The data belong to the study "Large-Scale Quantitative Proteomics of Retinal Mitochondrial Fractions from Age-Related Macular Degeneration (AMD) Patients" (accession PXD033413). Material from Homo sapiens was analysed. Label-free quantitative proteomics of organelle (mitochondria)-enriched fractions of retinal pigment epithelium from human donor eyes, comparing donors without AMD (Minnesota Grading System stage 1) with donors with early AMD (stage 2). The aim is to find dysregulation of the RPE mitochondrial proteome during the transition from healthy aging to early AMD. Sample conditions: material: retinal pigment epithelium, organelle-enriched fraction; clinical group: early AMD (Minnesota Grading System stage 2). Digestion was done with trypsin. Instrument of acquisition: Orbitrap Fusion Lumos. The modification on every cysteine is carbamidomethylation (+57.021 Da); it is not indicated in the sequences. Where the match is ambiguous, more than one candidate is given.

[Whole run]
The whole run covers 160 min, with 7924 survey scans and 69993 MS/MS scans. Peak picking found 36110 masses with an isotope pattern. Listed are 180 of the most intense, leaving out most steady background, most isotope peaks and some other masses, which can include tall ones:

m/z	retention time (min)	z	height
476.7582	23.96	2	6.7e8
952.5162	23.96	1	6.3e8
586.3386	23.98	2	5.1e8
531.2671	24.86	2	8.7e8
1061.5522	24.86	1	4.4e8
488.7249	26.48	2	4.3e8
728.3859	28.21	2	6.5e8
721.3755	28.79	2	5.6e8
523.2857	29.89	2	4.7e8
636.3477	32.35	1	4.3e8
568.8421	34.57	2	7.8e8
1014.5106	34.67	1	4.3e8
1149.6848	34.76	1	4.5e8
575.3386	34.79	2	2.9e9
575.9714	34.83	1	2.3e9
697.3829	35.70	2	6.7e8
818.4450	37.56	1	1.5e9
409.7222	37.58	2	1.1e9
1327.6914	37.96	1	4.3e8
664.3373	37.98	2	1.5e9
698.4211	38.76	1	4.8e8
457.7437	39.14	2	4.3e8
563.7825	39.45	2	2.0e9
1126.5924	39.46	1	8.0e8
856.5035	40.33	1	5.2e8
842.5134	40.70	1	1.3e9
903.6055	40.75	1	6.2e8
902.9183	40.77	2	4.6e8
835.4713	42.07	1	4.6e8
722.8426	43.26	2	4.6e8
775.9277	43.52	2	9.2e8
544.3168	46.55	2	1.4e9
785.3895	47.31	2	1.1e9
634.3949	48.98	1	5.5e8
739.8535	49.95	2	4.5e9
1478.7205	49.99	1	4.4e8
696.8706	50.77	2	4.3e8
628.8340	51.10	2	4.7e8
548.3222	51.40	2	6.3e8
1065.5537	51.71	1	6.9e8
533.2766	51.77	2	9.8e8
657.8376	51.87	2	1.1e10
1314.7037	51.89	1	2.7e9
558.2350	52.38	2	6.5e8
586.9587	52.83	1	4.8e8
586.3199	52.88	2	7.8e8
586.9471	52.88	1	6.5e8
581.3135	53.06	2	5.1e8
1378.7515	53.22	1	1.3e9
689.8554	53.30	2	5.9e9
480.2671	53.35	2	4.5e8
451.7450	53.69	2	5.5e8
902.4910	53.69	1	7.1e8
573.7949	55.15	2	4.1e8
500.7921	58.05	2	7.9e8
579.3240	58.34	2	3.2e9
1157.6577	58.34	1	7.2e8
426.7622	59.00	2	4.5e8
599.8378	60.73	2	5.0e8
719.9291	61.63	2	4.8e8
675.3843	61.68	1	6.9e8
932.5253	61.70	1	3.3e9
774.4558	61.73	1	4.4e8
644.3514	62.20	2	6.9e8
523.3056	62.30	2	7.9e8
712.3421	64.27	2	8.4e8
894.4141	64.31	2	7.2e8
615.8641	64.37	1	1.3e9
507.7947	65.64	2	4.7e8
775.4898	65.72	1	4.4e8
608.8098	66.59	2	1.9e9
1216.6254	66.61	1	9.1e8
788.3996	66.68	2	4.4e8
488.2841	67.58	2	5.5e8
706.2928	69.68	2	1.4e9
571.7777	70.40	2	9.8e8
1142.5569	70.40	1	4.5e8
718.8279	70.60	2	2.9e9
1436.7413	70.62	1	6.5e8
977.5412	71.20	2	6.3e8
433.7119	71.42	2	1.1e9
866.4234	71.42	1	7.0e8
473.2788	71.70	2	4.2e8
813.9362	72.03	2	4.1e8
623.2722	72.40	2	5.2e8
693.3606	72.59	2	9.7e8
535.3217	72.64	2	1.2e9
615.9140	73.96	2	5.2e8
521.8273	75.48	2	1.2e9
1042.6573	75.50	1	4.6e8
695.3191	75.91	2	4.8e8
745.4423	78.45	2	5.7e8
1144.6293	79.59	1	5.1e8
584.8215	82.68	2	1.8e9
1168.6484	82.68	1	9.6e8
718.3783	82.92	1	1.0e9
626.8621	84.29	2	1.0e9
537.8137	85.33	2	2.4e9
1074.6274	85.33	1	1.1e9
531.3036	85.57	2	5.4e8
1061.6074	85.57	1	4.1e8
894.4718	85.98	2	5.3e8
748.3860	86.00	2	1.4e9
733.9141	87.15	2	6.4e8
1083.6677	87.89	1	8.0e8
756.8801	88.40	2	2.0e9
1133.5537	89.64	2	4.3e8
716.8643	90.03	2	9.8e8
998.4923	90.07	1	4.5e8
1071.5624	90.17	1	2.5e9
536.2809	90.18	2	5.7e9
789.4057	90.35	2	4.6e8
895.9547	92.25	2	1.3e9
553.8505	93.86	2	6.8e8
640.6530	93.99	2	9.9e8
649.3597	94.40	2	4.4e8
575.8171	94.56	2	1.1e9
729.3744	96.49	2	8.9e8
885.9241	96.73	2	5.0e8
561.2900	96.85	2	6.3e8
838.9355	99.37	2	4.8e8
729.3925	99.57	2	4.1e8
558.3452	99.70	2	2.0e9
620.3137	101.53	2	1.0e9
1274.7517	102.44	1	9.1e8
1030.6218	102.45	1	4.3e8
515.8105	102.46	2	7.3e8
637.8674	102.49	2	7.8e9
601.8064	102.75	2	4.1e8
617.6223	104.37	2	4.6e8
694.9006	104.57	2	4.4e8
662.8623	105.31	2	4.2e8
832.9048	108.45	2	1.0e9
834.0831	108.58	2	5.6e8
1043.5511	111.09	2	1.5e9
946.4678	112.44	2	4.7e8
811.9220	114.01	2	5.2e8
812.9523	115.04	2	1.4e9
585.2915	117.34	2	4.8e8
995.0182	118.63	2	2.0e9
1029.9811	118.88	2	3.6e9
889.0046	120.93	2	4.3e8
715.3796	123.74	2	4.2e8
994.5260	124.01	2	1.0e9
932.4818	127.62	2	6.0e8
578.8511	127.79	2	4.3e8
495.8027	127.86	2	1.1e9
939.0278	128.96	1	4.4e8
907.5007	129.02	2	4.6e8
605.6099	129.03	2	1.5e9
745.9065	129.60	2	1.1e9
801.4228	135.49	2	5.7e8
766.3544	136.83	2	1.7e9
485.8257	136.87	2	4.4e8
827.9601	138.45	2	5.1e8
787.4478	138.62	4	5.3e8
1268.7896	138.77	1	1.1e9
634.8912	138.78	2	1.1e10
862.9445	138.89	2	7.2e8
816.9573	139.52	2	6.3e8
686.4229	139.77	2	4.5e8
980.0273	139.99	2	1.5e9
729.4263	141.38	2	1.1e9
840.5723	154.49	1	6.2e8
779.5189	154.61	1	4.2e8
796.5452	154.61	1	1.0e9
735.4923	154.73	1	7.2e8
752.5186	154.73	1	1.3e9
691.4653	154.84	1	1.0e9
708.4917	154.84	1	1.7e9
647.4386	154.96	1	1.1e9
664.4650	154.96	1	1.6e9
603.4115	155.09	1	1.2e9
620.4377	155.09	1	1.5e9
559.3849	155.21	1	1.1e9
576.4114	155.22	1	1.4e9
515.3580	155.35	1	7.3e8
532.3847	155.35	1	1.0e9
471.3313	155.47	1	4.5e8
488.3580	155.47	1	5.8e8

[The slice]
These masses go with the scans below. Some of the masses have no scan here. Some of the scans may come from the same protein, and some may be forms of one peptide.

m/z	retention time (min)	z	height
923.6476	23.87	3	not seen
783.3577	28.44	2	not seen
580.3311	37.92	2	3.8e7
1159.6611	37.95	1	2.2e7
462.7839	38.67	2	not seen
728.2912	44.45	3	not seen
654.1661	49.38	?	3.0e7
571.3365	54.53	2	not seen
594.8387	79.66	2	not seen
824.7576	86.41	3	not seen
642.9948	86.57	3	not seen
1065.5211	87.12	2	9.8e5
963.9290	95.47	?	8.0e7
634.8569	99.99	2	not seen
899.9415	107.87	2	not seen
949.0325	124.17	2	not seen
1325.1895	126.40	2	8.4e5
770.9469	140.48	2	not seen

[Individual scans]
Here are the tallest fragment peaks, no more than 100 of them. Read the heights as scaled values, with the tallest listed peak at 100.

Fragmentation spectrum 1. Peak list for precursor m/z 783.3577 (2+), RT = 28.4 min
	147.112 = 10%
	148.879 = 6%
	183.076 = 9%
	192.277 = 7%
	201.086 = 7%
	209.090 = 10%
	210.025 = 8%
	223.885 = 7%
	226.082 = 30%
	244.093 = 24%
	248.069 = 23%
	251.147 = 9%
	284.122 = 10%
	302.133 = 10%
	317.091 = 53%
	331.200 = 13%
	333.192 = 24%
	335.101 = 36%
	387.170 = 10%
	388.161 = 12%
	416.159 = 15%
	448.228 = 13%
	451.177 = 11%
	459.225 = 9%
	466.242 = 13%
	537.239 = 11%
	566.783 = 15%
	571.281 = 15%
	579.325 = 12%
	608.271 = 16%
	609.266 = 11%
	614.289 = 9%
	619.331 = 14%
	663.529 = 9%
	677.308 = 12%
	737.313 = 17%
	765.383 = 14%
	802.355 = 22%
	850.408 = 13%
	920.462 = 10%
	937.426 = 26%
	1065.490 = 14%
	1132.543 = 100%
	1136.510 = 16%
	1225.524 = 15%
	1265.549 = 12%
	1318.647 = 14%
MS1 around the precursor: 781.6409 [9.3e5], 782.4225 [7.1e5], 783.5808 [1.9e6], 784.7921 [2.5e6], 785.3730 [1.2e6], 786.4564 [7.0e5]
Candidates:
#1 SCSVPEGMVCKPSK [90%]
From: Noggin (NOG, Q13253)
Ions assigned: y_10 = 1132.543; b_3-H2O = 317.091; b_3 = 335.101; b_2 = 248.069; b_4-H2O = 416.159; y_10(2+) = 566.783; y_5 = 619.331; y_12 = 1318.647; y_3 = 331.200; b_11-H2O(2+) = 609.266; y_1 = 147.112; internal PEG = 284.122

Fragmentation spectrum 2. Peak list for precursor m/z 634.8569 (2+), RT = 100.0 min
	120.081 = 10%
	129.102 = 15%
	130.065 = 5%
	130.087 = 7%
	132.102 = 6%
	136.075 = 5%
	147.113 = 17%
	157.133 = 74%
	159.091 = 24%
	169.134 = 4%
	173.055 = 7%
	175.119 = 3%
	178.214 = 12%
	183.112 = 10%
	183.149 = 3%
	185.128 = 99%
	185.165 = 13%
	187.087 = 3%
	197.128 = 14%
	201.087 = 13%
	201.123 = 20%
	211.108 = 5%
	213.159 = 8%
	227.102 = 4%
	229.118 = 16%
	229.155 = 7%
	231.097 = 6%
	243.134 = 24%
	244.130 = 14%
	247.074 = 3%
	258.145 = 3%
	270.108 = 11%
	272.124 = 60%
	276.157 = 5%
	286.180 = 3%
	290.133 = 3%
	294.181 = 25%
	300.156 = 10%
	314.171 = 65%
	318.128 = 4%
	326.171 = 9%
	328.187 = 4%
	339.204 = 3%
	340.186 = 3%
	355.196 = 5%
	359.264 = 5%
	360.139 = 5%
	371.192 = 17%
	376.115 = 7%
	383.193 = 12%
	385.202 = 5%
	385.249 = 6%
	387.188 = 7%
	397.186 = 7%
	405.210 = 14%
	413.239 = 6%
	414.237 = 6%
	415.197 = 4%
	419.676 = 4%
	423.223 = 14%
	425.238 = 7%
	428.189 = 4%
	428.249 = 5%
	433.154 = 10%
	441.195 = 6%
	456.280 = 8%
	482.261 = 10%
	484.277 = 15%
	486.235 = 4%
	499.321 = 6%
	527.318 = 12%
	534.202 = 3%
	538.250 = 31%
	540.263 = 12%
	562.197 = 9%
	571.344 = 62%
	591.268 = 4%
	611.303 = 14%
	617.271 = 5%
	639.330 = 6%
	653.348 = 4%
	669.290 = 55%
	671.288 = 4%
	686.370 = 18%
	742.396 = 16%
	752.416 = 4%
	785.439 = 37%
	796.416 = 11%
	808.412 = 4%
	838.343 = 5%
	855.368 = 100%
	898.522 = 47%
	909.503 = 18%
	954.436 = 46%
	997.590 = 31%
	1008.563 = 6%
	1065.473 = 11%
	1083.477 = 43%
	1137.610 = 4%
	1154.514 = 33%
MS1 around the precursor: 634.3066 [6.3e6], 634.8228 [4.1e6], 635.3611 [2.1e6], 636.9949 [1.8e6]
Candidates:
#1 DGVVLVDPDLVK [99%]
From: S-arrestin (SAG, P10523)
Ions assigned: y_5 = 571.344; b_3 = 272.124; y_8 = 898.522; y_7 = 785.439; y_9 = 997.590; y_6 = 686.370; b_4 = 371.192; y_1 = 147.113; y_1-H2O = 129.102; b_5 = 484.277; a_3 = 244.130; internal PDL = 326.171; y_4-H2O = 456.280; y_1-NH3 = 130.087; b_2 = 173.055; internal LVDP = 425.238; y_2-NH3 = 229.155; internal DPDL = 441.195; y_3 = 359.264; internal LVD = 328.187

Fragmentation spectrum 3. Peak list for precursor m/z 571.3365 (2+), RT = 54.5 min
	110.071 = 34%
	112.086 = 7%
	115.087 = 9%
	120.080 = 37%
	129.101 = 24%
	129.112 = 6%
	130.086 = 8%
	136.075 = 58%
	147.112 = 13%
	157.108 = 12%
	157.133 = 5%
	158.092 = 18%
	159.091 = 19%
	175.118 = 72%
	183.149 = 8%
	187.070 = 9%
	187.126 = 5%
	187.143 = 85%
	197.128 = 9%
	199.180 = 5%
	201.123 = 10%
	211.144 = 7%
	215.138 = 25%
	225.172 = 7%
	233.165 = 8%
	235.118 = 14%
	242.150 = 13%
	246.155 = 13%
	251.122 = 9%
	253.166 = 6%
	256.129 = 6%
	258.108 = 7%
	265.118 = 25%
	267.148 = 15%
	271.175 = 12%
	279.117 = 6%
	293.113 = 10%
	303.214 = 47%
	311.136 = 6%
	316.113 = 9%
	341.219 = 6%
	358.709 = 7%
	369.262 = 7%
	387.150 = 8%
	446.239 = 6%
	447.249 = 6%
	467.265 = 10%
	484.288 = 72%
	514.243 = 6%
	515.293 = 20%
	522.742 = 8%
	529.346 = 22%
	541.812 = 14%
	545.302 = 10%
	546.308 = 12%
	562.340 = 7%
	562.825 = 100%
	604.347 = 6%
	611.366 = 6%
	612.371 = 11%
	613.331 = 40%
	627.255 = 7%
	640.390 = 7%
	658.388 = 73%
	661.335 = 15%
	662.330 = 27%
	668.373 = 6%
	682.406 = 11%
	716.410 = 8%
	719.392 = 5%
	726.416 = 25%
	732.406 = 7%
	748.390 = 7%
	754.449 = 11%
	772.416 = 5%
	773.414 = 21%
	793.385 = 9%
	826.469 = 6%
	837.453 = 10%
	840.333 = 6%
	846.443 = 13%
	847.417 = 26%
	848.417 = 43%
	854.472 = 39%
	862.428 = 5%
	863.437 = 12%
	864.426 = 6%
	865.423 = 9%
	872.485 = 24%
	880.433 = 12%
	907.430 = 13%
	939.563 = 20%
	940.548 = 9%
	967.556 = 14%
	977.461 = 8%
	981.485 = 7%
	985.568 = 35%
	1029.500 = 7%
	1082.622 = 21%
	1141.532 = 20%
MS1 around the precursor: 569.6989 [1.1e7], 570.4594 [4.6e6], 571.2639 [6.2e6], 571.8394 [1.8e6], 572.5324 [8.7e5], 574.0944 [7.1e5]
Candidates:
#1 RLVDELQLR [99%]
From: Rod outer segment membrane protein 1 (ROM1, Q03395)
Ions assigned: precursor-NH3(2+) = 562.825; y_5 = 658.388; y_1 = 175.118; b_4 = 484.288; b_5 = 613.331; b_7 = 854.472; y_8 = 985.568; b_6 = 726.416; y_7 = 872.485; y_4 = 529.346; y_6 = 773.414; a_8 = 939.563; y_1-NH3 = 158.092; b_8 = 967.556; y_1-H2O = 157.108; y_2-NH3 = 271.175; b_7-NH3 = 837.453; b_4-NH3 = 467.265; imm. R-NH3 = 112.086; b_3 = 369.262; a_1 = 129.112; b_2-NH3 = 253.166

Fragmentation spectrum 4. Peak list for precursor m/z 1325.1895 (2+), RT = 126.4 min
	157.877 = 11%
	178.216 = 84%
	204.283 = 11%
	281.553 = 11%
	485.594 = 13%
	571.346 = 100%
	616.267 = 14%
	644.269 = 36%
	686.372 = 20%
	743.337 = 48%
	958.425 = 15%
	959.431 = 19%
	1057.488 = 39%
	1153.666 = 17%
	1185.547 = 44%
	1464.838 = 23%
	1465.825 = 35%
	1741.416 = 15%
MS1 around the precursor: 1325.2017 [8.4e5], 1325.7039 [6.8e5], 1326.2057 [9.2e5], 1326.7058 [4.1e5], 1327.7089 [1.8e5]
Candidates:
#1 DYIDHVSQVQPVDGVVLVDPDLVK [90%]
From: S-arrestin (SAG, P10523)
Ions assigned: y_5 = 571.346; b_6 = 743.337; b_10 = 1185.547; b_9 = 1057.488; b_5 = 644.269; y_14 = 1464.838; y_6 = 686.372; y_11 = 1153.666; b_8 = 958.425

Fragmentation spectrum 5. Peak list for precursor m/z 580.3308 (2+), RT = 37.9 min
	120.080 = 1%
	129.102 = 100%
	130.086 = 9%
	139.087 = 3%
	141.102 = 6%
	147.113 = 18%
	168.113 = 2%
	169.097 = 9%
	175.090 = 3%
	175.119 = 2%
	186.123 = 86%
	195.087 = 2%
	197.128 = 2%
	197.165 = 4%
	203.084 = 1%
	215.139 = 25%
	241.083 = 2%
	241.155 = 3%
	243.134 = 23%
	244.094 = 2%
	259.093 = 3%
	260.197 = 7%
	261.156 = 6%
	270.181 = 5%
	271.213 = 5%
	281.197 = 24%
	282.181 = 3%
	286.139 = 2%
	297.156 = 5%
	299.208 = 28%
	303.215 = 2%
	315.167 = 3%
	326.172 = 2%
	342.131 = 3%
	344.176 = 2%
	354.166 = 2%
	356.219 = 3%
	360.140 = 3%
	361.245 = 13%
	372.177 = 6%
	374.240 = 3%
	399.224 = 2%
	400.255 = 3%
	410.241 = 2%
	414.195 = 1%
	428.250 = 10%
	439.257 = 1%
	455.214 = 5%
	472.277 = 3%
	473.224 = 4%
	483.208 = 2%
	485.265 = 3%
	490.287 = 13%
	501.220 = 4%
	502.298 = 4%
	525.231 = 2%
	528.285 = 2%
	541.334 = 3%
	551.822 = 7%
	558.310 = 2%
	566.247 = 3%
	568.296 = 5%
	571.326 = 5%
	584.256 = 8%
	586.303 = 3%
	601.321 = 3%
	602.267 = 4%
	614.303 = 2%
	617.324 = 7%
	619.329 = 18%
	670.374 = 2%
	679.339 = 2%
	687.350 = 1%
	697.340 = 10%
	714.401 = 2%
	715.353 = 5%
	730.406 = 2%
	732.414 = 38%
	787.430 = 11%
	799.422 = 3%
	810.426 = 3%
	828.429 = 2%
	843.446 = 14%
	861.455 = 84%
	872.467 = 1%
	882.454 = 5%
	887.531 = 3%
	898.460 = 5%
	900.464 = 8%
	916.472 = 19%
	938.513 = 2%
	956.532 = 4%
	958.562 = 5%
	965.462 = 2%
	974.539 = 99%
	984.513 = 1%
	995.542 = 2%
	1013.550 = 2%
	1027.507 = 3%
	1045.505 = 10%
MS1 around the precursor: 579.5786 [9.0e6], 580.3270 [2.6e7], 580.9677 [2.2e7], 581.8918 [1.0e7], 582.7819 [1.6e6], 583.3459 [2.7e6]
Candidates:
#1 GKIELEETIK [99%]
From: NADH dehydrogenase [ubiquinone] 1 alpha subcomplex subunit 6 (NDUFA6, P56556)
Ions assigned: y_1-H2O = 129.102; y_8 = 974.539; b_2 = 186.123; y_7 = 861.455; y_6 = 732.414; b_3 = 299.208; internal TI = 215.139; b_3-H2O = 281.197; internal IE = 243.134; y_5 = 619.329; y_1 = 147.113; y_7-H2O = 843.446; y_3 = 361.245; y_4 = 490.287; b_4 = 428.250; y_1-NH3 = 130.086; b_2-NH3 = 169.097; b_8 = 900.464; y_9(2+) = 551.822; y_2 = 260.197; internal ELE = 372.177; precursor-H2O(2+) = 571.326; a_3 = 271.213; b_8-H2O = 882.454; internal LEET = 473.224; internal ELEE = 501.220; y_8-H2O = 956.532; b_7 = 799.422; internal IEL = 356.219; internal EET-H2O = 342.131; internal EET = 360.140; b_5 = 541.334; b_3-NH3 = 282.181; internal EE = 259.093; y_5-H2O = 601.321; y_4-H2O = 472.277; a_4 = 400.255; b_9-H2O = 995.542; b_2-H2O = 168.113; b_9 = 1013.550; b_6 = 670.374; y_6-H2O = 714.401; b_4-H2O = 410.241; internal TI-H2O = 197.128; internal ELE-H2O = 354.166; internal EE-H2O = 241.083; a_8 = 872.467

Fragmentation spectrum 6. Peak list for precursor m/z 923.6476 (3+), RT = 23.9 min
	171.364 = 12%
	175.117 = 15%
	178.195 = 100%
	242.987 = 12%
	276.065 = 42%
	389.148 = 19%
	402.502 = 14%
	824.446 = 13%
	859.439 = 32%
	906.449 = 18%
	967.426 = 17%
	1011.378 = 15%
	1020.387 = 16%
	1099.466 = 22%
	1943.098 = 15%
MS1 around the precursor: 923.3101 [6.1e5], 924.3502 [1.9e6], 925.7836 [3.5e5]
Candidates:
#1 CDLEDDCGDNSDESHCEMHQCR [60%]
#2 another sequence or form [40%]
From: Sortilin-related receptor (SORL1, Q92673), if the peptide is right
Ions assigned: b_2 = 276.065; b_3 = 389.148; y_7 = 1020.387; y_1 = 175.117

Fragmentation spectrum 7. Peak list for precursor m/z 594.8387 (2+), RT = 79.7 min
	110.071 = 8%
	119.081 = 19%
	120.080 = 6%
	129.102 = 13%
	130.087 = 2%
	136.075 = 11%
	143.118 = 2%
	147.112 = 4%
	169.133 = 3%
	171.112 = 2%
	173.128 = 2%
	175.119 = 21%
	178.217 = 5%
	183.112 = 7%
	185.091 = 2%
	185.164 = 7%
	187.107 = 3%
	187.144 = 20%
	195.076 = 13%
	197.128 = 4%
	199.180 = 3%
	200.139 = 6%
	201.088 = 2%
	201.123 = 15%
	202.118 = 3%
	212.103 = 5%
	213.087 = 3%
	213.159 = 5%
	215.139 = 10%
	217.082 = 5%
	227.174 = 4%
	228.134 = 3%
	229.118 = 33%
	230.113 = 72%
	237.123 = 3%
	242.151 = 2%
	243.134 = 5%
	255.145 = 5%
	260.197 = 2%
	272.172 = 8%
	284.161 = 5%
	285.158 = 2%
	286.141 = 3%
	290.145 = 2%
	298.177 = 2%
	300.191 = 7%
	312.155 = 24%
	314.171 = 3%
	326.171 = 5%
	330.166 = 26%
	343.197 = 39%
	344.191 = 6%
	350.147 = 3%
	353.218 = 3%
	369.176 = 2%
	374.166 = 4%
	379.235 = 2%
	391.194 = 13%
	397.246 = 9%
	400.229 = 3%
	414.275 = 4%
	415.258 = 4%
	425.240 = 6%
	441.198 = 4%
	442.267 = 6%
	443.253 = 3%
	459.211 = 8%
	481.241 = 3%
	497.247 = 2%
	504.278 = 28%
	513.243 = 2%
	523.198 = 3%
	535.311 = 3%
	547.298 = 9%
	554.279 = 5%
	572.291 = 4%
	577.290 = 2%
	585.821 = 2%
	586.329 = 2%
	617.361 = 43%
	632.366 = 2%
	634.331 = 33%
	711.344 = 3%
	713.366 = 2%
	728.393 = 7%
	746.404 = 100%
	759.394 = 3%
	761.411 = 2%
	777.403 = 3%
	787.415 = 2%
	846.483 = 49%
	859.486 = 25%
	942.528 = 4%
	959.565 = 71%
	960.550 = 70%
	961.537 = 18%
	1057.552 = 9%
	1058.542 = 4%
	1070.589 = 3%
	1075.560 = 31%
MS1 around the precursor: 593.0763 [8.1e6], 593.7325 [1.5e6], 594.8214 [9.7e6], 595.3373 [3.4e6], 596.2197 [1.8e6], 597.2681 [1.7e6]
Candidates:
#1 TQLVLSFQPR [99%]
From: G-protein coupled receptor 143 (GPR143, P51810)
Ions assigned: b_2 = 230.113; y_8 = 959.565; y_7 = 846.483; b_3 = 343.197; y_5 = 634.331; y_1 = 175.119; y_4 = 547.298; y_2 = 272.172; internal VLS = 300.191; b_4-NH3 = 425.240; imm. F = 120.080; b_4 = 442.267; b_3-NH3 = 326.171; y_2-NH3 = 255.145; b_2-H2O = 212.103; y_9-H2O(2+) = 535.311; a_2 = 202.118; y_3 = 400.229; y_9-NH3 = 1070.589; b_2-NH3 = 213.087; precursor-NH3(2+) = 586.329

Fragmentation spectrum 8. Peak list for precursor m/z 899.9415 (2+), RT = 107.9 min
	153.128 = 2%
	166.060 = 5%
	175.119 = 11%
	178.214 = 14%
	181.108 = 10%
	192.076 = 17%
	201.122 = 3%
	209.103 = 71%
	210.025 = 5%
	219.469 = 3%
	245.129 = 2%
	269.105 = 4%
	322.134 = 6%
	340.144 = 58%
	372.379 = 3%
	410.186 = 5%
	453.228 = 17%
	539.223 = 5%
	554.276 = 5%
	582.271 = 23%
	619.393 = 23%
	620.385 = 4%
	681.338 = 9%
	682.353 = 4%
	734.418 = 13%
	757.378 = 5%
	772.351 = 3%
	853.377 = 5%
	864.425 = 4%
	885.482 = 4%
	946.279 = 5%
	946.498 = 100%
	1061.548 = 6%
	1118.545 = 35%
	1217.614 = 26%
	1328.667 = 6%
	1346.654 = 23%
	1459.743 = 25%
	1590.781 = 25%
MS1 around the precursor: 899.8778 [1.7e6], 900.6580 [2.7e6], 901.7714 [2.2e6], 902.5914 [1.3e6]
Candidates:
#1 AHMLEVGDPDDLAFLR [99%]
From: Mannosyl-oligosaccharide glucosidase (MOGS, Q13724)
Ions assigned: y_8 = 946.498; b_2 = 209.103; b_3 = 340.144; y_10 = 1118.545; y_11 = 1217.614; y_13 = 1459.743; y_14 = 1590.781; y_12 = 1346.654; b_5 = 582.271; y_5 = 619.393; b_4 = 453.228; y_6 = 734.418; y_1 = 175.119; a_2 = 181.108; b_6 = 681.338; b_3-H2O = 322.134; a_5 = 554.276; y_15(2+) = 864.425; internal HM = 269.105; internal ML = 245.129

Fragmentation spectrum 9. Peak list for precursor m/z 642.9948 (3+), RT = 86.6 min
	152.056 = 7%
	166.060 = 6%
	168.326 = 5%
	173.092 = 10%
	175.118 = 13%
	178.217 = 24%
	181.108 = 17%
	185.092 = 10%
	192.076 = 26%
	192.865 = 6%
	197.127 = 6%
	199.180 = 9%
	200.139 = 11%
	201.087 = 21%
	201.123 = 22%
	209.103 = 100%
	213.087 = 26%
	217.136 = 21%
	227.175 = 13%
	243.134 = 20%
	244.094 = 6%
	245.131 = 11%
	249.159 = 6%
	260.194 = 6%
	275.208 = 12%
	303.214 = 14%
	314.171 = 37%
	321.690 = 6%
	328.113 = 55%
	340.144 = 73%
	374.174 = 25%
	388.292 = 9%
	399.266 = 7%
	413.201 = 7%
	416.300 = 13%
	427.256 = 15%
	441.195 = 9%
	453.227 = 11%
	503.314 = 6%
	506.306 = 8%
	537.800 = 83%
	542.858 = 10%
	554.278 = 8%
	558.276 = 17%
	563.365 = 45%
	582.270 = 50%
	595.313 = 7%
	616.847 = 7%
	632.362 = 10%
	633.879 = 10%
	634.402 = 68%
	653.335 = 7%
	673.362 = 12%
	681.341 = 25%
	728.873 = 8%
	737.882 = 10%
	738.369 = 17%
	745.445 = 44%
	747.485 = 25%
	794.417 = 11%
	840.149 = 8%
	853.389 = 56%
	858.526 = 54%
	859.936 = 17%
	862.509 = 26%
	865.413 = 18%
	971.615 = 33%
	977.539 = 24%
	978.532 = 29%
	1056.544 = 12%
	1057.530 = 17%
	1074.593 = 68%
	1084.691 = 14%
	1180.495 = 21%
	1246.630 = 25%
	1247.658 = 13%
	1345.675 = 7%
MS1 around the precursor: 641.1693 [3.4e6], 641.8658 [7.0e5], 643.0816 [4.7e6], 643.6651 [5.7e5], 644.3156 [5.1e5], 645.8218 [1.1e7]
Compared with scan 8, this peptide measures about 128.09 Da heavier. Shared peaks include that scan's b_2, b_3, b_4, b_5 and b_6. Shifted by that mass: that scan's y_1 to 303.214 (y_2 here), y_5 to 747.485 (y_6 here), y_6 to 862.509 (y_7 here), y_8 to 1074.593 (y_9 here), y_10 to 1246.630 (y_11 here).
Candidates:
#1 AHMLEVGDPDDLAFLRK [99%]
From: Mannosyl-oligosaccharide glucosidase (MOGS, Q13724)
Ions assigned: b_2 = 209.103; y_9(2+) = 537.800; b_3 = 340.144; y_9 = 1074.593; y_5 = 634.402; b_8 = 853.389; internal DPD = 328.113; b_5 = 582.270; y_4 = 563.365; internal DP = 213.087; y_7 = 862.509; internal MLE = 374.174; y_6 = 747.485; y_11 = 1246.630; b_6 = 681.341; y_8 = 977.539; b_11 = 1180.495; internal ML-CO = 217.136; internal LE = 243.134; a_2 = 181.108; y_15(2+) = 859.936; b_7 = 738.369; y_2 = 303.214; y_3 = 416.300; y_12(2+) = 673.362; y_3-NH3(2+) = 200.139; y_14(2+) = 794.417; internal ML = 245.131; b_4 = 453.227; internal DP-CO = 185.092; y_13(2+) = 737.882; internal PDDL = 441.195; y_13-H2O(2+) = 728.873; a_5 = 554.278; y_10(2+) = 595.313; y_3-NH3 = 399.266

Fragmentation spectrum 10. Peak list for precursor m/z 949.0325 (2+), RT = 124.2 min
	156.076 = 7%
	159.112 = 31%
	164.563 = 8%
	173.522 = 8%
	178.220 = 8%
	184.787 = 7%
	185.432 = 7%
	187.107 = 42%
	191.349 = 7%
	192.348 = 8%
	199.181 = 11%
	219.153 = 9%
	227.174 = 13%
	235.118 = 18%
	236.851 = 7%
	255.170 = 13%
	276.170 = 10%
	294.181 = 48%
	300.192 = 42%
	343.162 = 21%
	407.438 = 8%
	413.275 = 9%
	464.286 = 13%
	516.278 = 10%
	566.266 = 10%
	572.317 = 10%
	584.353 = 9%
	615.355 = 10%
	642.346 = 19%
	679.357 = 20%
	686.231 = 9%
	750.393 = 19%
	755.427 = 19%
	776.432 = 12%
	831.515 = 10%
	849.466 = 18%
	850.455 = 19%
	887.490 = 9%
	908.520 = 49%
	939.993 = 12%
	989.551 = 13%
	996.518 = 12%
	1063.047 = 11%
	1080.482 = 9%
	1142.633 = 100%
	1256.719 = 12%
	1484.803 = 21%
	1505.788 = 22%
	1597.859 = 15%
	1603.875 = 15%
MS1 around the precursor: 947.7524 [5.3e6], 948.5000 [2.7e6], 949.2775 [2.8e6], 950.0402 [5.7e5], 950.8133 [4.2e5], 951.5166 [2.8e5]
Candidates:
#1 SVILDNLPHPYAIAVFK [99%]
From: Sortilin-related receptor (SORL1, Q92673)
Ions assigned: y_10 = 1142.633; y_8 = 908.520; y_2 = 294.181; b_3 = 300.192; b_2 = 187.107; a_2 = 159.112; internal LDN = 343.162; y_13 = 1484.803; internal PHPYAI = 679.357; b_7 = 755.427; b_6 = 642.346; internal PH = 235.118; b_15 = 1603.875; y_14 = 1597.859; internal IL = 227.174; b_9 = 989.551; y_4 = 464.286; internal IL-CO = 199.181; internal PYAIA = 516.278; y_2-H2O = 276.170; b_4 = 413.275

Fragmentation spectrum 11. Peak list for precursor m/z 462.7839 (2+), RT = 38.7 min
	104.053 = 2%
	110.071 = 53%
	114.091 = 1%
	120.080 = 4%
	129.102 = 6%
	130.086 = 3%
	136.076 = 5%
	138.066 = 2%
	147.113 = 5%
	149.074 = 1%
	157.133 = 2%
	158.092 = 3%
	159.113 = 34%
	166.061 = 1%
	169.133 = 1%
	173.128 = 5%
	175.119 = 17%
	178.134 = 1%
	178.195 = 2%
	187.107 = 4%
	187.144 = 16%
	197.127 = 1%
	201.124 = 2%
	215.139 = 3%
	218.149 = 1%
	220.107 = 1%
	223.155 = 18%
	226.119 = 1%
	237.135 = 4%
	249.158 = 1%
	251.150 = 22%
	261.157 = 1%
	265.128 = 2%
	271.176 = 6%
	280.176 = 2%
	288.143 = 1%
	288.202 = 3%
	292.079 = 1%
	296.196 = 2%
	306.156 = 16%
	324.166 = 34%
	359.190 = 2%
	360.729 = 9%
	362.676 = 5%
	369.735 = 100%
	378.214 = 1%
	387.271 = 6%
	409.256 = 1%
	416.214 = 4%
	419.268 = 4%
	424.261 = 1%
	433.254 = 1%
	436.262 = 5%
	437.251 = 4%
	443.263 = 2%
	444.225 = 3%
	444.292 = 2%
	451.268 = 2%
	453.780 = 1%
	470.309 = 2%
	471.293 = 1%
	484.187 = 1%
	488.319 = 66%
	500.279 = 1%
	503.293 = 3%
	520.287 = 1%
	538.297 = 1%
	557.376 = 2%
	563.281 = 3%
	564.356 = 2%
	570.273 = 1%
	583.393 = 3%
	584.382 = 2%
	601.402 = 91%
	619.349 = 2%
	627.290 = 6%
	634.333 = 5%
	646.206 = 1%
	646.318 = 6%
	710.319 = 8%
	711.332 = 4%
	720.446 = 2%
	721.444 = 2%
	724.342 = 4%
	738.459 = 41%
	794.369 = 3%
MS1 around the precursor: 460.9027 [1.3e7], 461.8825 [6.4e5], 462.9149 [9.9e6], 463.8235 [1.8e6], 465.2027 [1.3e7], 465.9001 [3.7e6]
Candidates:
#1 SVHLTVLR [99%]
From: Noggin (NOG, Q13253)
Ions assigned: y_6(2+) = 369.735; y_5 = 601.402; y_4 = 488.319; imm. H = 110.071; y_6 = 738.459; a_2 = 159.113; b_3 = 324.166; internal HL = 251.150; internal HL-CO = 223.155; y_1 = 175.119; b_3-H2O = 306.156; internal LT-CO = 187.144; y_6-H2O(2+) = 360.729; y_2-NH3 = 271.176; y_3 = 387.271; internal TV-CO = 173.128; b_2 = 187.107; b_4 = 437.251; y_7(2+) = 419.268; internal VH = 237.135; y_5-H2O = 583.393; y_1-NH3 = 158.092; y_2 = 288.202; internal LT = 215.139; b_6-H2O = 619.349; internal VHLT = 451.268; internal TV = 201.124; y_5-NH3 = 584.382; y_4-H2O = 470.309; y_6-H2O = 720.446; b_5-H2O = 520.287; y_4-NH3 = 471.293; b_5 = 538.297; precursor-H2O(2+) = 453.780; internal LT-H2O = 197.127; a_4 = 409.256

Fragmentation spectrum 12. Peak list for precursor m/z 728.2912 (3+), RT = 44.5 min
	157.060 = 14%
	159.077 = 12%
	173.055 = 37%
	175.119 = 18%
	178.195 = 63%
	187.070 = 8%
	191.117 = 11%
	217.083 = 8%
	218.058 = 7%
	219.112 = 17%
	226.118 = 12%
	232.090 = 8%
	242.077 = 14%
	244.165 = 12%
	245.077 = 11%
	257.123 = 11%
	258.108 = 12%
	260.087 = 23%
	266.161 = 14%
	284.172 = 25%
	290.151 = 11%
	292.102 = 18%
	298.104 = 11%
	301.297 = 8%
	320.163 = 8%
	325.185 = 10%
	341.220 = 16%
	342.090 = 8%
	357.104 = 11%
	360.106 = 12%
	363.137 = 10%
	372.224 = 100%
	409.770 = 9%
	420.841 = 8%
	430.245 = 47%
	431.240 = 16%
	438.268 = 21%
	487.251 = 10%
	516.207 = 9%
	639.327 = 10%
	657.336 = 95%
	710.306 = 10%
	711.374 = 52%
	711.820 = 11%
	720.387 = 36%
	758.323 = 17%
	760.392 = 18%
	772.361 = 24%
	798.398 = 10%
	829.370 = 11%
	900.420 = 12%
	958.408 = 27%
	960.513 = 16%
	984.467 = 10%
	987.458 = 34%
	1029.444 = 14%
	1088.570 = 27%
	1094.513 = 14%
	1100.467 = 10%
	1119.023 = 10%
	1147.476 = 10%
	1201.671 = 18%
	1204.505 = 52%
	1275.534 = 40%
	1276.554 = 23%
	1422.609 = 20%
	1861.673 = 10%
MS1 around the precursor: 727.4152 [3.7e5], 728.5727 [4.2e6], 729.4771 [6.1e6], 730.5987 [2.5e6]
Candidates:
#1 DGSDEDAAFAGCSQDPEFHK [99%]
From: Sortilin-related receptor (SORL1, Q92673)
Ions assigned: y_5 = 657.336; y_10 = 1204.505; y_11 = 1275.534; b_2 = 173.055; y_8 = 987.458; y_2 = 284.172; y_6 = 772.361; b_3 = 260.087; y_12 = 1422.609; y_3 = 431.240; y_2-H2O = 266.161; b_3-H2O = 242.077; internal DED = 360.106; y_7 = 900.420; internal DAA = 258.108; internal AAF = 290.151; b_4-H2O = 357.104; y_9 = 1147.476; y_5-H2O = 639.327; internal DED-H2O = 342.090; y_5-H2O(2+) = 320.163; a_3 = 232.090

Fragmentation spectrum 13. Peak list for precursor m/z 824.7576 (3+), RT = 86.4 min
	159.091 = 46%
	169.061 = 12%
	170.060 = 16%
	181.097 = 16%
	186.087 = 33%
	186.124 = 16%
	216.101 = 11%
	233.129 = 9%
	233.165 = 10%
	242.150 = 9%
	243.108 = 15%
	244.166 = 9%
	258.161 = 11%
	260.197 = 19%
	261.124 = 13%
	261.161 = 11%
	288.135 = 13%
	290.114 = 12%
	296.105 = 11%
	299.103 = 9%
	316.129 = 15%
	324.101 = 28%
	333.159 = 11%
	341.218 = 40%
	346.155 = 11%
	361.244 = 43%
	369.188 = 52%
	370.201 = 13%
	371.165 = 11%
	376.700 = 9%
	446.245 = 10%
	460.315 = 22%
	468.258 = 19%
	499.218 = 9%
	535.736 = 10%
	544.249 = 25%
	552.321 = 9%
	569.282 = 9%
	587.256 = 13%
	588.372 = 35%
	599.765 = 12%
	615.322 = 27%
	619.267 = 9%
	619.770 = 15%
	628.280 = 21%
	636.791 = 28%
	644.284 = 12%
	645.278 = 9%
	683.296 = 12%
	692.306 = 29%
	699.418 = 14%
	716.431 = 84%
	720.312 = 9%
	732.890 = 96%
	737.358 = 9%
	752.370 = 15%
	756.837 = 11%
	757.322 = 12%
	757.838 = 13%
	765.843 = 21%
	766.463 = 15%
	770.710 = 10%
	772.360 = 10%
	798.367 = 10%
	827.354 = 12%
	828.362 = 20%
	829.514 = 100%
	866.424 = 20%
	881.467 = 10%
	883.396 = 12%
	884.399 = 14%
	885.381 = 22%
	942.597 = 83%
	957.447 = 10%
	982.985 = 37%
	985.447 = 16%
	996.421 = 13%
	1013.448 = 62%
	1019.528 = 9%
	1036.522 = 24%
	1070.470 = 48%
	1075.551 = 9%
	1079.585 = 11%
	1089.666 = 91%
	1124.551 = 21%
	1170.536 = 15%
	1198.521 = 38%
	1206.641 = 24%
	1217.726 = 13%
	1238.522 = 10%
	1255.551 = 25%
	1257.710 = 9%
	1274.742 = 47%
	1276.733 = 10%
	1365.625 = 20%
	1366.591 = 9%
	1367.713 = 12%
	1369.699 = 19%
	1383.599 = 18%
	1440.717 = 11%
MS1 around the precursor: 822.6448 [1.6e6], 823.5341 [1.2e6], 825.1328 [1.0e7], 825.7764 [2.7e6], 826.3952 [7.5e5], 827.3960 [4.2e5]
Candidates:
#1 WEDRGPSGQGQGQFLIQQVTLK [99%]
From: Mannosyl-oligosaccharide glucosidase (MOGS, Q13724)
Ions assigned: y_7 = 829.514; y_9 = 1089.666; y_6 = 716.431; y_8 = 942.597; b_9 = 1013.448; b_10 = 1070.470; y_11 = 1274.742; imm. W = 159.091; y_3 = 361.244; b_11 = 1198.521; y_5 = 588.372; internal GQ = 186.087; b_13(2+) = 692.306; b_12 = 1255.551; b_8 = 885.381; y_4 = 460.315; b_14(2+) = 765.843; b_12(2+) = 628.280; b_7 = 828.362; y_2 = 260.197; b_13 = 1383.599; a_9 = 985.447; internal GQG = 243.108; a_11 = 1170.536; b_2 = 316.129; b_12-NH3(2+) = 619.770; y_10 = 1217.726; b_9-NH3 = 996.421; b_4 = 587.256; a_2 = 288.135; b_5 = 644.284; b_11(2+) = 599.765; b_14-NH3(2+) = 757.322; b_13-H2O(2+) = 683.296; b_6(2+) = 371.165; b_14-H2O(2+) = 756.837; internal FL = 261.161; b_10(2+) = 535.736; internal FL-CO = 233.165; b_12-NH3 = 1238.522; y_11-NH3 = 1257.710; b_13-NH3 = 1366.591; internal IQ = 242.150; b_12-H2O(2+) = 619.267

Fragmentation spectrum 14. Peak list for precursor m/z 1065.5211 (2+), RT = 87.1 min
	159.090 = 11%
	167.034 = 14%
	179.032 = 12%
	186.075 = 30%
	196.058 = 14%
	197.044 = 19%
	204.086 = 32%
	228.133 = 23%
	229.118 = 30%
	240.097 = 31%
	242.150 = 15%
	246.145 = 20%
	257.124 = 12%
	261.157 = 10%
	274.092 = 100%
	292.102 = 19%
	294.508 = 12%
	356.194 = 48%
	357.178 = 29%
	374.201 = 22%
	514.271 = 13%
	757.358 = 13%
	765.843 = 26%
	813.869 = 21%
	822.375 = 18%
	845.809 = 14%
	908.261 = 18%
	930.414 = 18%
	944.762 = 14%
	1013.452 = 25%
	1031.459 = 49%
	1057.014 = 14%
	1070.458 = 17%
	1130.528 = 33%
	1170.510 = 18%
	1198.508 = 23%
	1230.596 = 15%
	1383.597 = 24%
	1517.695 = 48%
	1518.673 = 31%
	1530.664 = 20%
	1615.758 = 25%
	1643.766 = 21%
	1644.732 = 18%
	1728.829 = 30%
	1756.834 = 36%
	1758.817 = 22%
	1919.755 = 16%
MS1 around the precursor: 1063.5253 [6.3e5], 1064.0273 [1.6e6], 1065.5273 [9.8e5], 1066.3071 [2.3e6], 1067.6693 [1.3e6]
Against scan 13, this peptide measures about 342.22 Da lighter. The peaks in common include that scan's b_9, b_10, b_11, b_13 and b_14(2+). Moved by the same mass: scan 13's y_5 to 246.145 (y_2 here), y_6 to 374.201 (y_3 here).
Candidates:
#1 WEDRGPSGQGQGQFLIQQV [90%]
From: Mannosyl-oligosaccharide glucosidase (MOGS, Q13724)
Ions assigned: y_3-H2O = 356.194; b_16 = 1756.834; y_2-NH3 = 229.118; a_16 = 1728.829; y_3-NH3 = 357.178; b_14(2+) = 765.843; b_9 = 1013.452; a_15 = 1615.758; b_13 = 1383.597; b_11 = 1198.508; y_2-H2O = 228.133; y_3 = 374.201; b_15-NH3(2+) = 813.869; b_15 = 1643.766; y_2 = 246.145; b_14 = 1530.664; b_15(2+) = 822.375; b_10 = 1070.458; precursor-NH3(2+) = 1057.014; imm. W = 159.090

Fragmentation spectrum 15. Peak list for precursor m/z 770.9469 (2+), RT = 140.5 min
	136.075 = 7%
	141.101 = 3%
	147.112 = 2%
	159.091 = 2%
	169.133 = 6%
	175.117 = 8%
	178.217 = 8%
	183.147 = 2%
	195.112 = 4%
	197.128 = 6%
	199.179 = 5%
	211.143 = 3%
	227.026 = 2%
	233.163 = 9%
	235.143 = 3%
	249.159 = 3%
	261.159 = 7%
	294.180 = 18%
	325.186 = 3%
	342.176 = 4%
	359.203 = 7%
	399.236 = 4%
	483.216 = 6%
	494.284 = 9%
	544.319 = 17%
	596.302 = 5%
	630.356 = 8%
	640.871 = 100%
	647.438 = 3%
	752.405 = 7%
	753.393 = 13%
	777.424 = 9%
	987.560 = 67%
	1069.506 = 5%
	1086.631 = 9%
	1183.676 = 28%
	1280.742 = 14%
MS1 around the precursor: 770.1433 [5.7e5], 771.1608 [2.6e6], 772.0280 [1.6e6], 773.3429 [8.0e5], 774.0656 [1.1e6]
Candidates:
#1 LFPPVPLFTAVPSR [99%]
From: Mannosyl-oligosaccharide glucosidase (MOGS, Q13724)
Ions assigned: y_12(2+) = 640.871; y_9 = 987.560; y_11 = 1183.676; internal PPV = 294.180; y_12 = 1280.742; y_9(2+) = 494.284; y_10 = 1086.631; a_2 = 233.163; y_7 = 777.424; y_1 = 175.117; y_6 = 630.356; y_3 = 359.203; b_2 = 261.159; internal PV = 197.128; internal PV-CO = 169.133; y_3-NH3 = 342.176; internal PP = 195.112; internal PL = 211.143; internal PL-CO = 183.147

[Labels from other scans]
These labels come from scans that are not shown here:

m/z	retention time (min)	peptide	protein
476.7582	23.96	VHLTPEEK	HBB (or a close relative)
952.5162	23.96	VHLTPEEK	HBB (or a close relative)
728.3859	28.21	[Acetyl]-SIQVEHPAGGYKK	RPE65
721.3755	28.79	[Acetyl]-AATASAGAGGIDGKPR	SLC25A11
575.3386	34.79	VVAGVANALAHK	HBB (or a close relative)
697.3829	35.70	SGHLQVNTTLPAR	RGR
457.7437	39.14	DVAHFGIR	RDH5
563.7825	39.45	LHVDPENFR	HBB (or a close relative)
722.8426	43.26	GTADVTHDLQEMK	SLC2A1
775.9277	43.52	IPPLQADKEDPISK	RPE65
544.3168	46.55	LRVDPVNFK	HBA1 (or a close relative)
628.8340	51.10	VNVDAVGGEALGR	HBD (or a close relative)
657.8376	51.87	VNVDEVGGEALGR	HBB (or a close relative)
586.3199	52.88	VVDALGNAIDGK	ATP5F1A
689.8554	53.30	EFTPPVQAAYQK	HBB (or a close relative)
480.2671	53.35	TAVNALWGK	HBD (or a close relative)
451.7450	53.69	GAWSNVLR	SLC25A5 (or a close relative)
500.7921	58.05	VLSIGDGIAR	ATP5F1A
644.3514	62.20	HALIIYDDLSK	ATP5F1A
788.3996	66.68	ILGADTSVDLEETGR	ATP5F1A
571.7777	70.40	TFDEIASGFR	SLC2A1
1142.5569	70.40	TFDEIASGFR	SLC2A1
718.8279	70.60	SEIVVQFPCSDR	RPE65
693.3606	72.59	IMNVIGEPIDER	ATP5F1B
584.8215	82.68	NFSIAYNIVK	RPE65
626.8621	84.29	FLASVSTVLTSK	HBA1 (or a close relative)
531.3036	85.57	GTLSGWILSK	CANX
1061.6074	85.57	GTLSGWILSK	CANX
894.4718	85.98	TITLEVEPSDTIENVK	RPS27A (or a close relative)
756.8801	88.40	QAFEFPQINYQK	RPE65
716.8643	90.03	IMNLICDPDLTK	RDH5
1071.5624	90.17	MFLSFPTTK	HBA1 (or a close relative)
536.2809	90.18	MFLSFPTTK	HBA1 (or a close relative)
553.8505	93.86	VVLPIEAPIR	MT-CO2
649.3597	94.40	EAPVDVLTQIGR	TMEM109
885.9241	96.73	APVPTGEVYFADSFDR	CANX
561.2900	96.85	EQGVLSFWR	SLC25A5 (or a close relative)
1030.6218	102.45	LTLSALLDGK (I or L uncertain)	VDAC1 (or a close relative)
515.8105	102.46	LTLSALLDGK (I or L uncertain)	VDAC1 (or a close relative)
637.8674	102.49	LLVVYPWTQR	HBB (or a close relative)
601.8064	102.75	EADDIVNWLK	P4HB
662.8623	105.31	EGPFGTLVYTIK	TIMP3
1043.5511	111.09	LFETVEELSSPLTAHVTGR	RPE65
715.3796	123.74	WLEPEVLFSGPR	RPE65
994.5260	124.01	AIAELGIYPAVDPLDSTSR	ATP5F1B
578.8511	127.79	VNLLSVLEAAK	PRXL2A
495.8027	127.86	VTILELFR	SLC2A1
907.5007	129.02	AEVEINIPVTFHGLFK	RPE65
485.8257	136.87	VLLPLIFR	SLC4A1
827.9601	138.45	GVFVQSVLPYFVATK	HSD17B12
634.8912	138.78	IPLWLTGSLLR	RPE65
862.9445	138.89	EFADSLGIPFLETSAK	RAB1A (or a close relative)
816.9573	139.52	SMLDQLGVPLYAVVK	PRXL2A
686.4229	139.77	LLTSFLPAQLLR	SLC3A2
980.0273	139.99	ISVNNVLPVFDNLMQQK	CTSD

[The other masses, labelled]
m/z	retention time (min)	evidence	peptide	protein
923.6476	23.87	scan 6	CDLEDDCGDNSDESHCEMHQCR (uncertain)	SORL1, if the peptide is right
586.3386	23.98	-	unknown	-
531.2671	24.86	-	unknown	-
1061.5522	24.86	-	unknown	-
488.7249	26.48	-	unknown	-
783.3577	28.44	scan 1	SCSVPEGMVCKPSK	NOG
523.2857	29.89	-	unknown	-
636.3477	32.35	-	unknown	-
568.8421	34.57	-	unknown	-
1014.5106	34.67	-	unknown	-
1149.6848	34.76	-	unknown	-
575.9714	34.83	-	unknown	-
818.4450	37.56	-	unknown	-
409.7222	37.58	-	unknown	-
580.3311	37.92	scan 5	GKIELEETIK	NDUFA6
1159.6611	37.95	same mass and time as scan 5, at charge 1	GKIELEETIK	NDUFA6
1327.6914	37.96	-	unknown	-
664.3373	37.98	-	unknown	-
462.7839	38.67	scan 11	SVHLTVLR	NOG
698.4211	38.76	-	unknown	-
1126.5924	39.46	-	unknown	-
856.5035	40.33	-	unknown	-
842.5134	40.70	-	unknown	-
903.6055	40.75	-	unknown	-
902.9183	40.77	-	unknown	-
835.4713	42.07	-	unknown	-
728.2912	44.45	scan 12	DGSDEDAAFAGCSQDPEFHK	SORL1
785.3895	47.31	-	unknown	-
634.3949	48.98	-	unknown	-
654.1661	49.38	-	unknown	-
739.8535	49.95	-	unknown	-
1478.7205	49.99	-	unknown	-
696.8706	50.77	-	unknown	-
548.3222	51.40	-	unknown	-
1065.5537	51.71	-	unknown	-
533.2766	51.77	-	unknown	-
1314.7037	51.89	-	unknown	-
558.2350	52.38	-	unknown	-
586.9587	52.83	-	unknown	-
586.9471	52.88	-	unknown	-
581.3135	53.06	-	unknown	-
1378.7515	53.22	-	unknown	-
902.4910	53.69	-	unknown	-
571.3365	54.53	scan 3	RLVDELQLR	ROM1
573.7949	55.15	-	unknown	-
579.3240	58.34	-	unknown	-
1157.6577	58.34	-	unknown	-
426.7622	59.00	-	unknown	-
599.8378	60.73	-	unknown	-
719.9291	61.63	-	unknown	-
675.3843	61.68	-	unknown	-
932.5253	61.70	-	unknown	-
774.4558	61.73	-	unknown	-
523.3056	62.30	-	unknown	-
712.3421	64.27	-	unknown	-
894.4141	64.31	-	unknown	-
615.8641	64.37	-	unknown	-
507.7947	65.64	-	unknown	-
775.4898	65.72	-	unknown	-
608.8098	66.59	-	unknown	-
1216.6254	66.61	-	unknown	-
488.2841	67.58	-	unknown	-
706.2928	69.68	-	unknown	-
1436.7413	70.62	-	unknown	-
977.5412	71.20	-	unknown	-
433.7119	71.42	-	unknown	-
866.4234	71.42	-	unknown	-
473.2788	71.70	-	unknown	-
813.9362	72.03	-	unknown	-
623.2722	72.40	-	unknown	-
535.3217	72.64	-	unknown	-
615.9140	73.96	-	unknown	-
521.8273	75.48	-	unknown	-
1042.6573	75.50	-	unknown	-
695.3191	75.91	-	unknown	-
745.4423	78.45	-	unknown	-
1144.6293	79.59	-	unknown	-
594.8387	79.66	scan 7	TQLVLSFQPR	GPR143
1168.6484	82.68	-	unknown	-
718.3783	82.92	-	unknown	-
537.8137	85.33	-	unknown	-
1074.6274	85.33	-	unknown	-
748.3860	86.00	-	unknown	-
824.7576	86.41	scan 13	WEDRGPSGQGQGQFLIQQVTLK	MOGS
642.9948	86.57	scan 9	AHMLEVGDPDDLAFLRK	MOGS
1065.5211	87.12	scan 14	WEDRGPSGQGQGQFLIQQV	MOGS
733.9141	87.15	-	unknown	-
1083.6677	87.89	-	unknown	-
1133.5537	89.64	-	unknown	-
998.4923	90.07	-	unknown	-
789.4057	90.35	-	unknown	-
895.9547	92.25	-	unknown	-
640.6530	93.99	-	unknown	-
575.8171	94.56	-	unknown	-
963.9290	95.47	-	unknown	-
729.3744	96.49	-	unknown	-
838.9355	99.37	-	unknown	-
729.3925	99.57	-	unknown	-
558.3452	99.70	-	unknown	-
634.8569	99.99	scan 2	DGVVLVDPDLVK	SAG
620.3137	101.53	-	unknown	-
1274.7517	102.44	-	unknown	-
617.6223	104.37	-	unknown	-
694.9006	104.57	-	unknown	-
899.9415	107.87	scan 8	AHMLEVGDPDDLAFLR	MOGS
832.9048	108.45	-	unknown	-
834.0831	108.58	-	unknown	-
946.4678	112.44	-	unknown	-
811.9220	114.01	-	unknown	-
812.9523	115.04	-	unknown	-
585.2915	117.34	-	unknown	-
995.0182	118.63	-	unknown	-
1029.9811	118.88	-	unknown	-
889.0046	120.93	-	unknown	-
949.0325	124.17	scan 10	SVILDNLPHPYAIAVFK	SORL1
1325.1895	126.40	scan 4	DYIDHVSQVQPVDGVVLVDPDLVK	SAG
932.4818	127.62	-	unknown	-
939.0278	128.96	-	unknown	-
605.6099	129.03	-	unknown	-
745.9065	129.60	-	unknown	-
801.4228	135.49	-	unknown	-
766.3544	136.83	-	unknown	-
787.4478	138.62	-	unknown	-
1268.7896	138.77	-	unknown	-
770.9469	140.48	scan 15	LFPPVPLFTAVPSR	MOGS
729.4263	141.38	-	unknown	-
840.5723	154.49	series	probably an ethoxylated polymer, one of a series 44.026 Da apart in neutral mass	-
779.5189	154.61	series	probably an ethoxylated polymer, one of a series 44.026 Da apart in neutral mass	-
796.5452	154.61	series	probably an ethoxylated polymer, one of a series 44.026 Da apart in neutral mass	-
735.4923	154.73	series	probably an ethoxylated polymer, one of a series 44.026 Da apart in neutral mass	-
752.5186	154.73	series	probably an ethoxylated polymer, one of a series 44.026 Da apart in neutral mass	-
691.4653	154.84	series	probably an ethoxylated polymer, one of a series 44.026 Da apart in neutral mass	-
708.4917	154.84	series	probably an ethoxylated polymer, one of a series 44.026 Da apart in neutral mass	-
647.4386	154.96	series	probably an ethoxylated polymer, one of a series 44.026 Da apart in neutral mass	-
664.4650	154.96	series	probably an ethoxylated polymer, one of a series 44.026 Da apart in neutral mass	-
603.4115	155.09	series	probably an ethoxylated polymer, one of a series 44.026 Da apart in neutral mass	-
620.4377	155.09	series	probably an ethoxylated polymer, one of a series 44.026 Da apart in neutral mass	-
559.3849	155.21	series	probably an ethoxylated polymer, one of a series 44.026 Da apart in neutral mass	-
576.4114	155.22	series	probably an ethoxylated polymer, one of a series 44.026 Da apart in neutral mass	-
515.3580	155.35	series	probably an ethoxylated polymer, one of a series 44.026 Da apart in neutral mass	-
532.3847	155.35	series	probably an ethoxylated polymer, one of a series 44.026 Da apart in neutral mass	-
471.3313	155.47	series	probably an ethoxylated polymer, one of a series 44.026 Da apart in neutral mass	-
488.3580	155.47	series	probably an ethoxylated polymer, one of a series 44.026 Da apart in neutral mass	-

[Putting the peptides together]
- Scans 1 and 11: 2 peptides of Noggin (NOG, Q13253). These scans cover residues 183-204 of its 232 residues.
- Scans 2 and 4: 2 peptides of S-arrestin (SAG, P10523). These scans cover residues 34-57 of its 405 residues.
- Scans 8, 9, 13, 14 and 15: 5 peptides of Mannosyl-oligosaccharide glucosidase (MOGS, Q13724). These scans cover residues 306-327, 428-441 and 520-536 of its 837 residues.
- Scans 10 and 12: 2 peptides of Sortilin-related receptor (SORL1, Q92673). These scans cover residues 954-970 and 1304-1323 of its 2214 residues. Scan 6 may belong here too.